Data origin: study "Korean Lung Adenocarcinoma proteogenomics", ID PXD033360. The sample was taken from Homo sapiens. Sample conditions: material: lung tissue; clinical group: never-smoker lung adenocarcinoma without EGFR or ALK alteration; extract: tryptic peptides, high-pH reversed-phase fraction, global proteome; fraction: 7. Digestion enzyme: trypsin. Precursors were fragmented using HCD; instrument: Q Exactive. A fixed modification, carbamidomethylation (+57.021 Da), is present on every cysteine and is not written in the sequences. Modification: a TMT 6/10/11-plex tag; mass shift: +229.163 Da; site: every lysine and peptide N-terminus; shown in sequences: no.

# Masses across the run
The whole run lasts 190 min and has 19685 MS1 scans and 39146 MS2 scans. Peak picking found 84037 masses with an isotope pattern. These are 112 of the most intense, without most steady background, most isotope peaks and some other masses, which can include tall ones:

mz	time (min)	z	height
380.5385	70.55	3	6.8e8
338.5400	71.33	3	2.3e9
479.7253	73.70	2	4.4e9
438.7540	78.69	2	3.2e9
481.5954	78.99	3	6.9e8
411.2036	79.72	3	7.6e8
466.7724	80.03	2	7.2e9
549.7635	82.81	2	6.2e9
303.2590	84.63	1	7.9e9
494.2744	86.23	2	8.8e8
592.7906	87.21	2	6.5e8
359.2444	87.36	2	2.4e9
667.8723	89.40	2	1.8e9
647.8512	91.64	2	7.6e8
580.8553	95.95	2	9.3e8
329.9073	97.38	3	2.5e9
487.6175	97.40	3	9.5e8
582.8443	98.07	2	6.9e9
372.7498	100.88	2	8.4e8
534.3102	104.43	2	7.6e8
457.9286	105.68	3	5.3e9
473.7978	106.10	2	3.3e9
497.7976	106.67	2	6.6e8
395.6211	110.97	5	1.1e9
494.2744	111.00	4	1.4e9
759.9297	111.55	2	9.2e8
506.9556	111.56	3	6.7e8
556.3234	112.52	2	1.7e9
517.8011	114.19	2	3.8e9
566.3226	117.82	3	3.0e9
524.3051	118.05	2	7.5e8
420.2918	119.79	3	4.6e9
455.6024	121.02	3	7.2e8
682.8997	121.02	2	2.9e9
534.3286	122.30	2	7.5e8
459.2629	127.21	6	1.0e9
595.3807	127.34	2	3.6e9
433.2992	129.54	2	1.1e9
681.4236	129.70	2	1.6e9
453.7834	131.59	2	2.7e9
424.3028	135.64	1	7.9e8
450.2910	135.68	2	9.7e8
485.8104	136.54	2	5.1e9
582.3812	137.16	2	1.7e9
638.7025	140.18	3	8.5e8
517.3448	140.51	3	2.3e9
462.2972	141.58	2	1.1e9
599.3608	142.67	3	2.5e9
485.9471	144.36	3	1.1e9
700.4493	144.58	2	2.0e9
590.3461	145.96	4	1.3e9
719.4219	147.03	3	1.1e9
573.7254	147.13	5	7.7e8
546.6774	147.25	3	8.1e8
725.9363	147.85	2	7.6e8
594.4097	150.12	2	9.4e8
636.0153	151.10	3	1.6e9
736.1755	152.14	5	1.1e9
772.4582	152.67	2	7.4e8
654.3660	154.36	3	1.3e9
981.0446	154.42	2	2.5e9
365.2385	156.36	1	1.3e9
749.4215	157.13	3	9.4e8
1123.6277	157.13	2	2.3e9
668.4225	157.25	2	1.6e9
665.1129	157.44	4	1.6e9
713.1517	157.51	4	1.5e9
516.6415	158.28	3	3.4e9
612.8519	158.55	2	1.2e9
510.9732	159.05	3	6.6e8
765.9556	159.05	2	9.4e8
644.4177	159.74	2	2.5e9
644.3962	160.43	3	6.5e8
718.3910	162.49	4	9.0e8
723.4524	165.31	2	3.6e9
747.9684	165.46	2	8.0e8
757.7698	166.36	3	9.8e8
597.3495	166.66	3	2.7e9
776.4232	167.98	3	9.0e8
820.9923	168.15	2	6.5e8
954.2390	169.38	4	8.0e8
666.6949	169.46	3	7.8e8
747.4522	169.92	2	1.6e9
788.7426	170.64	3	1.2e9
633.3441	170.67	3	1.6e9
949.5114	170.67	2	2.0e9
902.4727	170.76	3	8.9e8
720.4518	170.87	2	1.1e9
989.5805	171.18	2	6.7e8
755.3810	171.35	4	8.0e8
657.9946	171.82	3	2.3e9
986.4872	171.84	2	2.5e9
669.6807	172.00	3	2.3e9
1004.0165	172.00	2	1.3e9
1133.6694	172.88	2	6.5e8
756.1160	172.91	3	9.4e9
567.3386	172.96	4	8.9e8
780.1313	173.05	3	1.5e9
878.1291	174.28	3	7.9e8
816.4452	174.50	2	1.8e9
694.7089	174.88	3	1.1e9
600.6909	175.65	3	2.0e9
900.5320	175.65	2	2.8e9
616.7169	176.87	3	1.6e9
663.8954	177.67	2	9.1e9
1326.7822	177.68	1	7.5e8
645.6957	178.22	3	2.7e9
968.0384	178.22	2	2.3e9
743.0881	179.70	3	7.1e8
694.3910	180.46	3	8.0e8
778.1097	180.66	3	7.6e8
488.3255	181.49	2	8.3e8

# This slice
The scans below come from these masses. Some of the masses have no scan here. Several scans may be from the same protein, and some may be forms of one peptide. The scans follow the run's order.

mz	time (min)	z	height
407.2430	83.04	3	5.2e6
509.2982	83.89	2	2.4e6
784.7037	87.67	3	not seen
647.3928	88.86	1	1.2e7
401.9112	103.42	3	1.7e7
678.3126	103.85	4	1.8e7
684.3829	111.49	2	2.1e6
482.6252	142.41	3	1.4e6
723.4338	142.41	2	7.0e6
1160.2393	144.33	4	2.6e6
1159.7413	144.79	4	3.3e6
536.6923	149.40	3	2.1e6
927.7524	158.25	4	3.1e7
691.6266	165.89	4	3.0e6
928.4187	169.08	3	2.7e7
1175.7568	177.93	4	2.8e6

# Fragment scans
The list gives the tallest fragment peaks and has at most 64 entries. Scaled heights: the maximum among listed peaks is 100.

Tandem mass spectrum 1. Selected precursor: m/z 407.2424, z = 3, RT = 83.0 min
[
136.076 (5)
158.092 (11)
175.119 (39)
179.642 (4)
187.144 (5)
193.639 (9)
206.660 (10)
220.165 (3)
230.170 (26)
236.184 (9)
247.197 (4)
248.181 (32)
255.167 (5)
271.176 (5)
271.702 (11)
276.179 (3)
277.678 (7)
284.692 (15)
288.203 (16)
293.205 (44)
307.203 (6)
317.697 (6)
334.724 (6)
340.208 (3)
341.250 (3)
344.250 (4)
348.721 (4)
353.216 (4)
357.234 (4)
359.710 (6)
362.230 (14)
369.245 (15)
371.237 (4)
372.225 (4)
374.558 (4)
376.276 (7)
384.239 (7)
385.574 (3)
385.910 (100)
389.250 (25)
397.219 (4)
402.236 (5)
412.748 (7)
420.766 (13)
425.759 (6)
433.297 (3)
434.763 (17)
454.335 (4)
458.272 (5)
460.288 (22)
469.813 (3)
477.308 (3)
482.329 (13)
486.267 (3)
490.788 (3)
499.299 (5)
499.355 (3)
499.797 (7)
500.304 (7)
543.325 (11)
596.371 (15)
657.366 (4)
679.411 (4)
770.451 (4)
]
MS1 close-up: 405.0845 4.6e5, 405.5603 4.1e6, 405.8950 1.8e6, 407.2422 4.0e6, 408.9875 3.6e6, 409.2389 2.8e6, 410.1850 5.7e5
Identified fragments: y1-NH3 158.092 | y1 175.119 | b1 2+ 193.639 | intact tag 230.170 | y2-NH3 271.176 | y2 288.203 | b3 2+ 307.203 | y3-H2O 371.237 | y3-NH3 372.225 | p-CH4SO 3+ 385.910 | y3 389.250 | y4 460.288 | b2-NH3 482.329 | b2 499.355 | y5-CH4SO 543.325 | b3-NH3 596.371 | y6-CH4SO 657.366 | y7-CH4SO 770.451
Matches:
1. RLNM[Oxidation]ATLR	0.99

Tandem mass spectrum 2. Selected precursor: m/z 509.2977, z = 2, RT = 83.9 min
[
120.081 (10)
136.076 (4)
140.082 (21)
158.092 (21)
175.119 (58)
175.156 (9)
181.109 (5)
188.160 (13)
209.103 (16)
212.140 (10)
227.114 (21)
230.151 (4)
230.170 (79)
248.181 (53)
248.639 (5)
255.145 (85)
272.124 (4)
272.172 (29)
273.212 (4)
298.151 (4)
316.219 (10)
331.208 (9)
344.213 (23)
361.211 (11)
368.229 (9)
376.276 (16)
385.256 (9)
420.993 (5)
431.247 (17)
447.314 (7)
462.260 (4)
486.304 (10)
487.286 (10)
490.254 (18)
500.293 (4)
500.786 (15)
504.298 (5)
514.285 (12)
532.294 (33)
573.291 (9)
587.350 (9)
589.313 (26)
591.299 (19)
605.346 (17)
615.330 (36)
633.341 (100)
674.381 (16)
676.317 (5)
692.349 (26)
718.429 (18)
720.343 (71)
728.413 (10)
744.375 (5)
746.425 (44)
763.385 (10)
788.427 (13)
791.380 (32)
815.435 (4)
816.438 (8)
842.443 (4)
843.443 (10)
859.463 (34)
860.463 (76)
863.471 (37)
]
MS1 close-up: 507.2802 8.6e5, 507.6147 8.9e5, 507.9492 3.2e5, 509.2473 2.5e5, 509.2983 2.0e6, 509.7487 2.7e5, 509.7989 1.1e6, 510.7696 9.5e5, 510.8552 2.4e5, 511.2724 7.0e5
Identified fragments: y1-NH3 158.092 | y1 175.119 | intact tag 230.170 | y2-NH3 255.145 | y2 272.172 | a1 316.219 | b1 344.213 | y3-NH3 368.229 | y3 385.256 | b2 431.247 | y4 486.304 | p-H2O 2+ 500.293 | p-NH3 2+ 500.786 | a3 504.298 | b3-H2O 514.285 | b3 532.294 | y5 587.350 | a4 605.346 | b4-H2O 615.330 | b4 633.341 | y6 674.381 | a5 718.429 | b5-H2O 728.413 | b5 746.425
Matches:
1. NSTTLPR	0.99

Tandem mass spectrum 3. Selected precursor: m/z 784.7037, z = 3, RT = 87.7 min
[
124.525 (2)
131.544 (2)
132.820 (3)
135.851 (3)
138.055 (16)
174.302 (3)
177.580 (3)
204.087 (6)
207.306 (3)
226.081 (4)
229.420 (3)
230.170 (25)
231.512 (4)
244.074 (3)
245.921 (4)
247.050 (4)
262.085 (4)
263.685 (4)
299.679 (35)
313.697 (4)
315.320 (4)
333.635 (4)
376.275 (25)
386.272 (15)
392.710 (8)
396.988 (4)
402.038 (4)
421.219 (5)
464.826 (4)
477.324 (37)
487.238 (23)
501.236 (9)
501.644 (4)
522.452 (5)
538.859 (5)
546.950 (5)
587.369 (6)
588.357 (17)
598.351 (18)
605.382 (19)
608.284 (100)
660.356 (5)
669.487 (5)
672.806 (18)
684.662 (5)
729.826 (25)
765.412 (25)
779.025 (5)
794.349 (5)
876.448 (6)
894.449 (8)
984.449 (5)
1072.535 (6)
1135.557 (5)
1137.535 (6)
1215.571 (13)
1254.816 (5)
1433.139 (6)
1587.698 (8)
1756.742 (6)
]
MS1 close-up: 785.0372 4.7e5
Identified fragments: intact tag 230.170 | b3 2+ 299.679 | y1 376.275 | b1 386.272 | b5 2+ 392.710 | b6 2+ 421.219 | y2 477.324 | b7 2+ 501.236 | y3-H2O 587.369 | y3-NH3 588.357 | b3 598.351 | y3 605.382 | b9 2+ 608.284 | b10 2+ 672.806 | b11 2+ 729.826 | y4 765.412 | p-NH3 3+ 779.025 | b12 2+ 794.349 | y5-H2O 876.448 | y5 894.449 | b7-NH3 984.449 | y7 1137.535 | b9 1215.571 | b12 1587.698
Matches:
1. RPDGEGCVDENECQTK	0.99

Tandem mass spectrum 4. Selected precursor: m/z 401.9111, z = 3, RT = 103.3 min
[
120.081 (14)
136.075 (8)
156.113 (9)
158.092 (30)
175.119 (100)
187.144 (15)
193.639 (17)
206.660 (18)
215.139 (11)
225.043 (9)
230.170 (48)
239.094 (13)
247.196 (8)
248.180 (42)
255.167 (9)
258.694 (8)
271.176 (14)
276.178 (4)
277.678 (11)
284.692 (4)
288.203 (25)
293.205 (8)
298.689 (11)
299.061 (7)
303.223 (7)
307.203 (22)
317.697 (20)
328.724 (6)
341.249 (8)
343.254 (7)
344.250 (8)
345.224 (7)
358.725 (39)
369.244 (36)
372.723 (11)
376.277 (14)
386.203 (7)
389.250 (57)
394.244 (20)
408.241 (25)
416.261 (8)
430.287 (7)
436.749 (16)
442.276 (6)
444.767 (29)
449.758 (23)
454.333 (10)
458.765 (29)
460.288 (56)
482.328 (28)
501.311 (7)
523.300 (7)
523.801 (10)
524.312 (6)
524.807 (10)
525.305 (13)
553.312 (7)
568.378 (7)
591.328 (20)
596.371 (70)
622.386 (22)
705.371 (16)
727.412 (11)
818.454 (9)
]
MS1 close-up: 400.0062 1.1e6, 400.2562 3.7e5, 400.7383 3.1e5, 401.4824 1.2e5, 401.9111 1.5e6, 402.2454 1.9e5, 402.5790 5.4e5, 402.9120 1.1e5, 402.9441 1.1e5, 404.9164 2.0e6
Against scan 1, the neutral mass is about 15.99 Da lighter. Shared peaks include that scan's b1 2+, b3 2+, y1, y2, y3 and y4.
Identified fragments: y1-NH3 158.092 | y1 175.119 | internal TL-CO 187.144 | b1 2+ 193.639 | internal TL 215.139 | intact tag 230.170 | y2-NH3 271.176 | y2 288.203 | b3-NH3 2+ 298.689 | b3 2+ 307.203 | b4 2+ 372.723 | y3 389.250 | b5 2+ 408.241 | y4-H2O 442.276 | b6-H2O 2+ 449.758 | b6 2+ 458.765 | y4 460.288 | b2-NH3 482.328 | y5 591.328 | b3-NH3 596.371 | y6 705.371 | b4-NH3 727.412 | y7 818.454
Matches:
1. RLNMATLR	0.99

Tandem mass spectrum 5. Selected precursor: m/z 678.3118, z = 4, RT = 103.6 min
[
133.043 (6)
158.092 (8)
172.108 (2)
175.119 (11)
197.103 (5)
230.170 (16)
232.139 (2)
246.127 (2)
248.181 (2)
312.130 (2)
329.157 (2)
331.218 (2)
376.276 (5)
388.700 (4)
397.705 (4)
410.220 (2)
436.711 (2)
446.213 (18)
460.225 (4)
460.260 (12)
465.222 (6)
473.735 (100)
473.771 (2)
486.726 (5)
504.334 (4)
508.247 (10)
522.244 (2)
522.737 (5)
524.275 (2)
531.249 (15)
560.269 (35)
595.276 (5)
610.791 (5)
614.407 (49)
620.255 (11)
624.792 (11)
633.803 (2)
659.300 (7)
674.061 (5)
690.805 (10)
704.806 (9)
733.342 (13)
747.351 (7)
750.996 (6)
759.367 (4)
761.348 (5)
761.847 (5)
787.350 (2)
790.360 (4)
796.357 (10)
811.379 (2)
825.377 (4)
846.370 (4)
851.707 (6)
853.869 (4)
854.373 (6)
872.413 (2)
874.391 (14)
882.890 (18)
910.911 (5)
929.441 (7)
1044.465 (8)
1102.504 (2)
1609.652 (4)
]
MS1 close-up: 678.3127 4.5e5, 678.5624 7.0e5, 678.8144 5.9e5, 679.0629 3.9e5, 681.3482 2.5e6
Identified fragments: Imm-C(cam) 133.043 | y1-NH3 158.092 | y1 175.119 | intact tag 230.170 | y2 232.139 | y3-NH3 329.157 | b1 331.218 | b4 2+ 388.700 | y7-NH3 2+ 436.711 | b5 2+ 446.213 | y4 460.225 | b2 460.260 | y8-NH3 2+ 465.222 | y8 2+ 473.735 | y9-NH3 2+ 522.737 | y9 2+ 531.249 | b7 2+ 560.269 | y10 2+ 595.276 | y5 620.255 | b8 2+ 624.792 | p-NH3 4+ 674.061 | b9 2+ 704.806 | y6 733.342 | b4-NH3 759.367 | b10 2+ 761.348 | b10 2+ isotope 761.847 | y13-H2O 2+ 787.350 | y13 2+ 796.357 | b11 2+ 825.377 | y14 2+ 853.869 | y14 2+ isotope 854.373 | y7-NH3 872.413 | b5-NH3 874.391 | b12 2+ 882.890 | y8-NH3 929.441 | y9-NH3 1044.465 | b7-NH3 1102.504
Matches:
1. TECRDIDECLQN[Deamidated]GRICNNGR	0.99

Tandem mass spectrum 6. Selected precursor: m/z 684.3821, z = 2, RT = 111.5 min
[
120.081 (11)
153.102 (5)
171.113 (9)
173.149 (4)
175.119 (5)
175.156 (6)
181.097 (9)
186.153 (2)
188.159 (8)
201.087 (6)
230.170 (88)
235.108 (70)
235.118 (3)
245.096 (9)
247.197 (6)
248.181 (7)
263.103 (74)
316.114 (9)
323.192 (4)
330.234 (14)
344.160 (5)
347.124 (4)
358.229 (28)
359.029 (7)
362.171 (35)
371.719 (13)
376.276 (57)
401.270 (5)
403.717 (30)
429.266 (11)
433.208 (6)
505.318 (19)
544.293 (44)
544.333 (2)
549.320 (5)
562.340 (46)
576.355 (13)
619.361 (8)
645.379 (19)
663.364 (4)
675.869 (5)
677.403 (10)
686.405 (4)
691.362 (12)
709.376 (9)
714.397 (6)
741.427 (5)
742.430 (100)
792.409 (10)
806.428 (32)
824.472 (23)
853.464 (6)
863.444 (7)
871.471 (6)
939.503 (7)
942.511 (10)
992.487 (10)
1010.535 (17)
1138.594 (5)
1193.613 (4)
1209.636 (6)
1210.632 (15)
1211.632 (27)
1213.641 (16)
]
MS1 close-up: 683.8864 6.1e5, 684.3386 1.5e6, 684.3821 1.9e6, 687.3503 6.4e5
Identified fragments: Imm-F 120.081 | intact tag 230.170 | a1 330.234 | b1 358.229 | y1 376.276 | a2 401.270 | b2 429.266 | y2 505.318 | b3 544.293 | y3 576.355 | a4 663.364 | p-NH3 2+ 675.869 | y4 677.403 | b4 691.362 | b5 792.409 | y5 824.472 | b6 863.444 | y6 939.503 | b7 992.487 | y7 1010.535
Matches:
1. QADFTAEK	0.99

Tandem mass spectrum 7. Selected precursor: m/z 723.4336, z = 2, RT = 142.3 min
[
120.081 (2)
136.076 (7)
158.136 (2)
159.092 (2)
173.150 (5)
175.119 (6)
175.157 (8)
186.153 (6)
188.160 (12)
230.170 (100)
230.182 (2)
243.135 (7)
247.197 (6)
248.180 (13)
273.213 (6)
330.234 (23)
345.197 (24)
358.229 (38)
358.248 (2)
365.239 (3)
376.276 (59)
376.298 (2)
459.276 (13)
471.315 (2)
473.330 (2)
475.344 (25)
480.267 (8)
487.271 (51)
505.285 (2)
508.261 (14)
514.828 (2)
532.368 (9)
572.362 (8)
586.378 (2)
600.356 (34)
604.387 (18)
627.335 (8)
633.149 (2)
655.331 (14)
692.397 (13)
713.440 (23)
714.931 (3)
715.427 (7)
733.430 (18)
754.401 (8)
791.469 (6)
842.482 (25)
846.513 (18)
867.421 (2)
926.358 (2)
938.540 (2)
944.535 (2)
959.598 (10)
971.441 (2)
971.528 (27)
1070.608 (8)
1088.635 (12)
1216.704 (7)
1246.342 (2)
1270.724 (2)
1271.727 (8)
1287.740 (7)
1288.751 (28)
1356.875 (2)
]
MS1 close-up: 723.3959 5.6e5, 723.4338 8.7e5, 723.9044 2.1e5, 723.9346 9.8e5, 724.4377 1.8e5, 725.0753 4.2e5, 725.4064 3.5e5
Identified fragments: intact tag 230.170 | internal EL 243.135 | a1 330.234 | b1 358.229 | y1 376.276 | a2 459.276 | y2 475.344 | b2 487.271 | a3 572.362 | y3-H2O 586.378 | b3 600.356 | y3 604.387 | b4 713.440 | y4 733.430 | b5 842.482 | y5 846.513 | y6 959.598 | b6 971.528 | y7 1088.635
Matches:
1. QELLEEVK	0.99

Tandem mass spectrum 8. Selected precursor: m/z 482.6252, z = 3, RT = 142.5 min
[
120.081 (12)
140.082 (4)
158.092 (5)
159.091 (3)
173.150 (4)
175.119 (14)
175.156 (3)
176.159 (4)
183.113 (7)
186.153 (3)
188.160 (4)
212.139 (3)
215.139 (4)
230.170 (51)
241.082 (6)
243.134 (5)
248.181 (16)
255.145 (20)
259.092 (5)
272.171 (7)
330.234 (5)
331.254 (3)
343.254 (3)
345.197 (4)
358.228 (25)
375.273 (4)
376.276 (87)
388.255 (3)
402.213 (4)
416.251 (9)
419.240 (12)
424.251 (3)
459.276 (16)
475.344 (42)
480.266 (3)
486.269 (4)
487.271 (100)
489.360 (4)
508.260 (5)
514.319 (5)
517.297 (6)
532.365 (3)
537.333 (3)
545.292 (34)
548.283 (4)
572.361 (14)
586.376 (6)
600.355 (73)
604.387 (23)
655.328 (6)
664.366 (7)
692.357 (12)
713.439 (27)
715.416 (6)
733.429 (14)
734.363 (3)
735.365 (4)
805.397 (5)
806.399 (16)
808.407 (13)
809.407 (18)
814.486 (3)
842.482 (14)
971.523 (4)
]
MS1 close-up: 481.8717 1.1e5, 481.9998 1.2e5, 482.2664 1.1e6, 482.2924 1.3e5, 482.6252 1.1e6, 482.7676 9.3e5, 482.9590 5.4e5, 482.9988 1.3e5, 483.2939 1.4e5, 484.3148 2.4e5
Same neutral mass as scan 7, in a different charge state and at about the same time. The peaks in common include that scan's b3, b4, b5, b6, y1, y2, y3 and y4.
Identified fragments: internal EL-CO 215.139 | intact tag 230.170 | internal EE-H2O 241.082 | internal EL 243.134 | internal EE 259.092 | a1 330.234 | b1 358.228 | y1 376.276 | a2 459.276 | y2 475.344 | b2 487.271 | a3 572.361 | y3-H2O 586.376 | b3 600.355 | y3 604.387 | b4 713.439 | y4-H2O 715.416 | y4 733.429 | a5 814.486 | b5 842.482 | b6 971.523
Matches:
1. QELLEEVK	0.99

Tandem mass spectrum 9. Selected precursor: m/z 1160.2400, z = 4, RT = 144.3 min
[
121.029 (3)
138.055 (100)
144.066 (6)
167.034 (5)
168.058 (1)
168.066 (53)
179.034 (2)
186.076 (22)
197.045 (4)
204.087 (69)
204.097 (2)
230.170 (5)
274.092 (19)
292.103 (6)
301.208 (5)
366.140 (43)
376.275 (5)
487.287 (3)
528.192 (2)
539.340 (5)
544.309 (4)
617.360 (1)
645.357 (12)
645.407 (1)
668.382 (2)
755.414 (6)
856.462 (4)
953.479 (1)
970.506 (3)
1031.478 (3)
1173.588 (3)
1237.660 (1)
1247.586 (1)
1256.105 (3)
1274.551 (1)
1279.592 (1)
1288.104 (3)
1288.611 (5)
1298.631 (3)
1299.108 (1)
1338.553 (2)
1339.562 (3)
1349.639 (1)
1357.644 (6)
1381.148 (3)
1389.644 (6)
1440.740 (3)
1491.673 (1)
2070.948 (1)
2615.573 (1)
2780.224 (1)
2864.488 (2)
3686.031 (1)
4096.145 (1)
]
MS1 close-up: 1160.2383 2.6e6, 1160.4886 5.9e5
Identified fragments: HexNAc fragment oxonium 138.055 | HexNAc fragment oxonium 144.066 | HexNAc-2H2O oxonium 168.066 | HexNAc-H2O oxonium 186.076 | HexNAc oxonium 204.087 | intact tag 230.170 | b1 301.208 | HexHexNAc oxonium 366.140 | y1 376.275 | b2 487.287 | Hex2HexNAc oxonium 528.192 | y2 539.340 | b3 544.309 | a4 617.360 | b4 645.357 | y3 668.382 | y4 755.414 | y5 856.462 | y6-NH3 953.479 | y6 970.506 | b7 1031.478 | y9 1237.660 | b9-CH4SO 1274.551 | Y0 2+ 1288.104 | Y0 2+ isotope 1288.611 | b9 1338.553 | Y1 2+ 1389.644
Matches:
1. AWGTPCEM[Oxidation]CPAVNTSEYK, glycosylated (about 2061 Da of glycan, composition uncertain), taking the precursor as the M+2 isotope peak	0.90

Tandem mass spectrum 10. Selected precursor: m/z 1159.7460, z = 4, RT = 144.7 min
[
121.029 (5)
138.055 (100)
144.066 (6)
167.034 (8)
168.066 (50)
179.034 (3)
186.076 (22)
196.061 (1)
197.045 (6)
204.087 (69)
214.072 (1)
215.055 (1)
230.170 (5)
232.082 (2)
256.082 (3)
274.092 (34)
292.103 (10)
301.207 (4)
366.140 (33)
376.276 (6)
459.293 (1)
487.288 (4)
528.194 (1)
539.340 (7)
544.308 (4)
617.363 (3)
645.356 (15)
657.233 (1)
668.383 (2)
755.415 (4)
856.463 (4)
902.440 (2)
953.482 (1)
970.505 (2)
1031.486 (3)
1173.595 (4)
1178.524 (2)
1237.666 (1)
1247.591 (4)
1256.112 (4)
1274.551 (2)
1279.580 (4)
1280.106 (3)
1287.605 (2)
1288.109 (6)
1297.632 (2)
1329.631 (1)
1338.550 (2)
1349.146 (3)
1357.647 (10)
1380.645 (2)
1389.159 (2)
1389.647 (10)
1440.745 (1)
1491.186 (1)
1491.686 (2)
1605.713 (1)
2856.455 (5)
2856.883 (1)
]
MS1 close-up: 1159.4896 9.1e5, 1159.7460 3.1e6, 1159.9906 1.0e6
Identified fragments: HexNAc fragment oxonium 138.055 | HexNAc fragment oxonium 144.066 | HexNAc-2H2O oxonium 168.066 | HexNAc-H2O oxonium 186.076 | HexNAc oxonium 204.087 | intact tag 230.170 | b1 301.207 | HexHexNAc oxonium 366.140 | y1 376.276 | a2 459.293 | b2 487.288 | Hex2HexNAc oxonium 528.194 | y2 539.340 | b3 544.308 | a4 617.363 | b4 645.356 | y3 668.383 | y4 755.415 | y5 856.463 | b6 902.440 | y6-NH3 953.482 | y6 970.505 | b7 1031.486 | b8 1178.524 | y9 1237.666 | b9-CH4SO 1274.551 | Y0 2+ 1288.109 | b9 1338.550 | Y1 2+ 1389.647 | Y2 2+ 1491.186 | Y2 2+ isotope 1491.686 | b12 1605.713
Matches:
1. AWGTPCEM[Oxidation]CPAVNTSEYK plus an N-glycan near 2061 Da; its composition is open	0.90

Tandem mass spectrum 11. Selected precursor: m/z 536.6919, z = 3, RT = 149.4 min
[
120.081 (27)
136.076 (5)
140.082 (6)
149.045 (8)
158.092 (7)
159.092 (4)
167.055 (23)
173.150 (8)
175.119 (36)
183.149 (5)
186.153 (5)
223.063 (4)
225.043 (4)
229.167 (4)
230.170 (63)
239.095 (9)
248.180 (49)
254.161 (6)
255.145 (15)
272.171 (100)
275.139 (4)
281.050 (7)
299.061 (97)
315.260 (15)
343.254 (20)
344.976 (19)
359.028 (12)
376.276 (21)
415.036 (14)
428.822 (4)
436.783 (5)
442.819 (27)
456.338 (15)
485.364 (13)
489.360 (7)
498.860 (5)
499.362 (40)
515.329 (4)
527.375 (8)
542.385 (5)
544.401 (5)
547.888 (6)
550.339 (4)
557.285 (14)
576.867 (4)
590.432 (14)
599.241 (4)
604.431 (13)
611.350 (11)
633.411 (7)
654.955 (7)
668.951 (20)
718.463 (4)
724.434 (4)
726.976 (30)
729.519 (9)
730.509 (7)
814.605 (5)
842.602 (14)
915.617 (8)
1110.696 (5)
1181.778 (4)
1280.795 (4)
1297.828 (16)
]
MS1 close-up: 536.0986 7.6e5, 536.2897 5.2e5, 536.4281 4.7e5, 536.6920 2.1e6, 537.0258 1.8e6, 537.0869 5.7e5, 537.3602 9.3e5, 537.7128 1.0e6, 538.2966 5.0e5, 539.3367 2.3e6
Identified fragments: y1-NH3 158.092 | y1 175.119 | intact tag 230.170 | y2-H2O 254.161 | y2-NH3 255.145 | y2 272.171 | a1 315.260 | b1 343.254 | b4 2+ 442.819 | b2 456.338 | b5 2+ 499.362 | b3 527.375 | internal LAK 542.385 | b6 2+ 547.888 | y8 2+ 576.867 | b7 2+ 604.431 | y5 611.350 | y9 2+ 633.411 | b8 2+ 668.951 | y6 724.434
Matches:
1. ILAKLPIEPR	0.99

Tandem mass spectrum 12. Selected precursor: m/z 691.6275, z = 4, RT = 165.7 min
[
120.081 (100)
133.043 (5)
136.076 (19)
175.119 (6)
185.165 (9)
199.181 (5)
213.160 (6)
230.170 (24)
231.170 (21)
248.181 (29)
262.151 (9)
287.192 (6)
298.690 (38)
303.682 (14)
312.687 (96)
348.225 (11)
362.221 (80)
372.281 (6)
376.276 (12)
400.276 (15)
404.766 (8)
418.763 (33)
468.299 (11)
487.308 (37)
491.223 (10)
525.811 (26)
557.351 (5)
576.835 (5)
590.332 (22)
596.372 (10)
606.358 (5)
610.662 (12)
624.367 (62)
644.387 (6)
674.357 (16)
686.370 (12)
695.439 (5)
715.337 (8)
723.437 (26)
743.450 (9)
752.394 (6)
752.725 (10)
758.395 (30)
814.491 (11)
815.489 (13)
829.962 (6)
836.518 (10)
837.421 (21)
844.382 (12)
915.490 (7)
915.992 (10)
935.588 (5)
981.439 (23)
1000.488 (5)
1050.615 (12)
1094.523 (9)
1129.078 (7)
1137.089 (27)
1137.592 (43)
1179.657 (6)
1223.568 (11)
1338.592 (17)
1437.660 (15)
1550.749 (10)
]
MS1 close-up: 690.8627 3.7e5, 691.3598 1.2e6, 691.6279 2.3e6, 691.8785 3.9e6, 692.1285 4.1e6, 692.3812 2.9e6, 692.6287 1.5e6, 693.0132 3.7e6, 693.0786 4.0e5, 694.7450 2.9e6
Identified fragments: Imm-F 120.081 | y2-H2O 213.160 | intact tag 230.170 | y2 231.170 | b1 287.192 | b4-H2O 2+ 303.682 | b4 2+ 312.687 | b5 2+ 362.221 | a2 372.281 | b2 400.276 | b6 2+ 418.763 | b7 2+ 468.299 | b3 487.308 | b8 2+ 525.811 | b9 2+ 590.332 | a4 596.372 | b14 3+ 610.662 | b4 624.367 | b16 3+ 686.370 | a5 695.439 | b5 723.437 | b18 3+ 758.395 | b6 836.518 | b14 2+ 915.490 | b14 2+ isotope 915.992 | b7 935.588 | b8 1050.615 | b18 2+ 1137.089 | b18 2+ isotope 1137.592 | b9 1179.657
Matches:
1. GISHVIVDEIHERDINTDFLLV	0.99

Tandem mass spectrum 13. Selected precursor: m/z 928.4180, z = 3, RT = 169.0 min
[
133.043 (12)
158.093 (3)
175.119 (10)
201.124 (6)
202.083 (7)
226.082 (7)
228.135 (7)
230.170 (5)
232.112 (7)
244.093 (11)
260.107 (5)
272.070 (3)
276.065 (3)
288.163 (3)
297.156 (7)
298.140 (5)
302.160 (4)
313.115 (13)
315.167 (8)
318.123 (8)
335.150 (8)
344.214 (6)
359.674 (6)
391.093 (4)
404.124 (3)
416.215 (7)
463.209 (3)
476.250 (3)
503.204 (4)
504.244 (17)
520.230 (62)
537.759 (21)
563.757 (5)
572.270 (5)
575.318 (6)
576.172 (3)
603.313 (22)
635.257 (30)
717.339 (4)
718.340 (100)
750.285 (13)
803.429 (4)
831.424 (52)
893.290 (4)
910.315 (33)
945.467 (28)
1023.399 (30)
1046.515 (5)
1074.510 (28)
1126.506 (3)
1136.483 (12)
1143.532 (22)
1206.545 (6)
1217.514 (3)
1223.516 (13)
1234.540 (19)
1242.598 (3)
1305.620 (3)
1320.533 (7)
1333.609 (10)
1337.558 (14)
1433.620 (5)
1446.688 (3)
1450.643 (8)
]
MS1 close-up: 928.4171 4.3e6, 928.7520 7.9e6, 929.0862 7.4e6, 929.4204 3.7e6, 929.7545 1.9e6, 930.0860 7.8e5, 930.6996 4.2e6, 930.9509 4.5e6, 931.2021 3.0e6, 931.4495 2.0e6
Identified fragments: Imm-C(cam) 133.043 | y1-NH3 158.093 | y1 175.119 | internal SL 201.124 | internal NS 202.083 | internal NE-H2O 226.082 | internal IN 228.135 | intact tag 230.170 | internal CV-CO 232.112 | internal NE 244.093 | internal CV 260.107 | internal CD 276.065 | internal LNS-H2O 297.156 | internal LNS 315.167 | y2-NH3 318.123 | y2 335.150 | b1 344.214 | internal CDN[Deamidated] 391.093 | internal NEC 404.124 | y3 463.209 | a2 476.250 | y4-NH3 503.204 | b2 504.244 | y4 520.230 | a3 575.318 | b3 603.313 | y5 635.257 | b4 718.340 | y6 750.285 | a5 803.429 | b5 831.424 | y7-NH3 893.290 | y7 910.315 | b6 945.467 | y8 1023.399 | a7 1046.515 | b7 1074.510 | y9 1136.483 | a8 1206.545 | b8-NH3 1217.514 | y10 1223.516 | b8 1234.540 | a9 1305.620 | y11-NH3 1320.533 | b9 1333.609 | y11 1337.558 | y12-NH3 1433.620 | b10 1446.688 | y12 1450.643
Matches:
1. NCVDINECVLNSLLCDN[Deamidated]GQCR	0.99

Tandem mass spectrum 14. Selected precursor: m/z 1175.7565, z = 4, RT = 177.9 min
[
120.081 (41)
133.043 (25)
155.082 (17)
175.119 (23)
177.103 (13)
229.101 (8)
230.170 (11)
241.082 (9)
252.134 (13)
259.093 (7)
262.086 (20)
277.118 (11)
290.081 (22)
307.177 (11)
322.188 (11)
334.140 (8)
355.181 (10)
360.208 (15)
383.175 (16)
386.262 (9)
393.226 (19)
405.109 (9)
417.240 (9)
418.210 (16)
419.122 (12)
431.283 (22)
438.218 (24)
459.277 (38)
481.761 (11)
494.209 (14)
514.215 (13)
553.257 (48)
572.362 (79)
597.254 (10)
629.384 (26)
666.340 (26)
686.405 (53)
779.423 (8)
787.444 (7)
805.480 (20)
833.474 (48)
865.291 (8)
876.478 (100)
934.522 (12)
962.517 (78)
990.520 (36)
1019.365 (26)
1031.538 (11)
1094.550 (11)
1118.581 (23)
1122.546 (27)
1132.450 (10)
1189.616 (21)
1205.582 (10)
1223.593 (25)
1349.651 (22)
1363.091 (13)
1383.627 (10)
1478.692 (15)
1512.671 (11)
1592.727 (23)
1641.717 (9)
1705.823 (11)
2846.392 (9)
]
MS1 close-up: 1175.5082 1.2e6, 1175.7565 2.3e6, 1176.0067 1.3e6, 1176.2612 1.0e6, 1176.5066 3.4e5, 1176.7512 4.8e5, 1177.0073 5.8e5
Identified fragments: Imm-F 120.081 | Imm-C(cam) 133.043 | y1 175.119 | intact tag 230.170 | y2 322.188 | internal GFE 334.140 | y3 393.226 | internal CED 405.109 | internal CEE 419.122 | y4 553.257 | y5 666.340 | y6 779.423 | y7 876.478 | y8 990.520 | y9 1118.581 | y10 1189.616 | y11 1349.651 | y12 1478.692 | y13 1592.727 | y14 1705.823
Matches:
1. NVIGGFECTCEEGFEP[Oxidation]GPMMTCEDINECAQNPLLCAFR via the M+2 peak	0.50
2. NVIGGFECTCEEGFEPGPM[Oxidation]MTCEDINECAQNPLLCAFR via the M+2 peak	0.15
3. NVIGGFECTCEEGFEPGPMM[Oxidation]TCEDINECAQNPLLCAFR via the M+2 peak	0.15

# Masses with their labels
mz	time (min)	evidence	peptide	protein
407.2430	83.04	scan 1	RLNM[Oxidation]ATLR	DHX9
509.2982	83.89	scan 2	NSTTLPR	VASP
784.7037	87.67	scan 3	RPDGEGCVDENECQTK	FBN1
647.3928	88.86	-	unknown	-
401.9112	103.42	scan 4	RLNMATLR	DHX9
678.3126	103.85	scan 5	TECRDIDECLQN[Deamidated]GRICNNGR	FBN1
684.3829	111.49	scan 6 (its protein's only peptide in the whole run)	QADFTAEK	HABP4 (rests on one peptide)
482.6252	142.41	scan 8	QELLEEVK	VASP
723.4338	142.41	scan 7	QELLEEVK	VASP
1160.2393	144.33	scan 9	AWGTPCEM[Oxidation]CPAVNTSEYK with an N-glycan of about 2061 Da, composition not settled, taking the precursor as the M+2 isotope peak	FBN1
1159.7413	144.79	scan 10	AWGTPCEM[Oxidation]CPAVNTSEYK plus an N-glycan near 2061 Da; its composition is open	FBN1
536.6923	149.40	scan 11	ILAKLPIEPR	DHX9
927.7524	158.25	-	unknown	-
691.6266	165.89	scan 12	GISHVIVDEIHERDINTDFLLV	DHX9
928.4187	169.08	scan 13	NCVDINECVLNSLLCDN[Deamidated]GQCR	FBN1
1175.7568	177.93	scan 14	NVIGGFECTCEEGFEP[Oxidation]GPMMTCEDINECAQNPLLCAFR via the M+2 peak (site uncertain)	FBN1

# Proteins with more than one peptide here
- Scans 1, 4, 11 and 12: 3 peptides of ATP-dependent RNA helicase A (DHX9, Q08211). These scans cover residues 504-525, 854-863 and 944-951 of its 1270 residues.
- Scans 2, 7 and 8: 2 peptides of Vasodilator-stimulated phosphoprotein (VASP, P50552). These scans cover residues 313-319 and 349-356 of its 380 residues.
- Scans 3, 5, 9, 10, 13 and 14: 5 peptides of Fibrillin-1 (FBN1, P35555). These scans cover residues 526-545, 762-782, 1569-1586, 2183-2220 and 2283-2298 of its 2871 residues.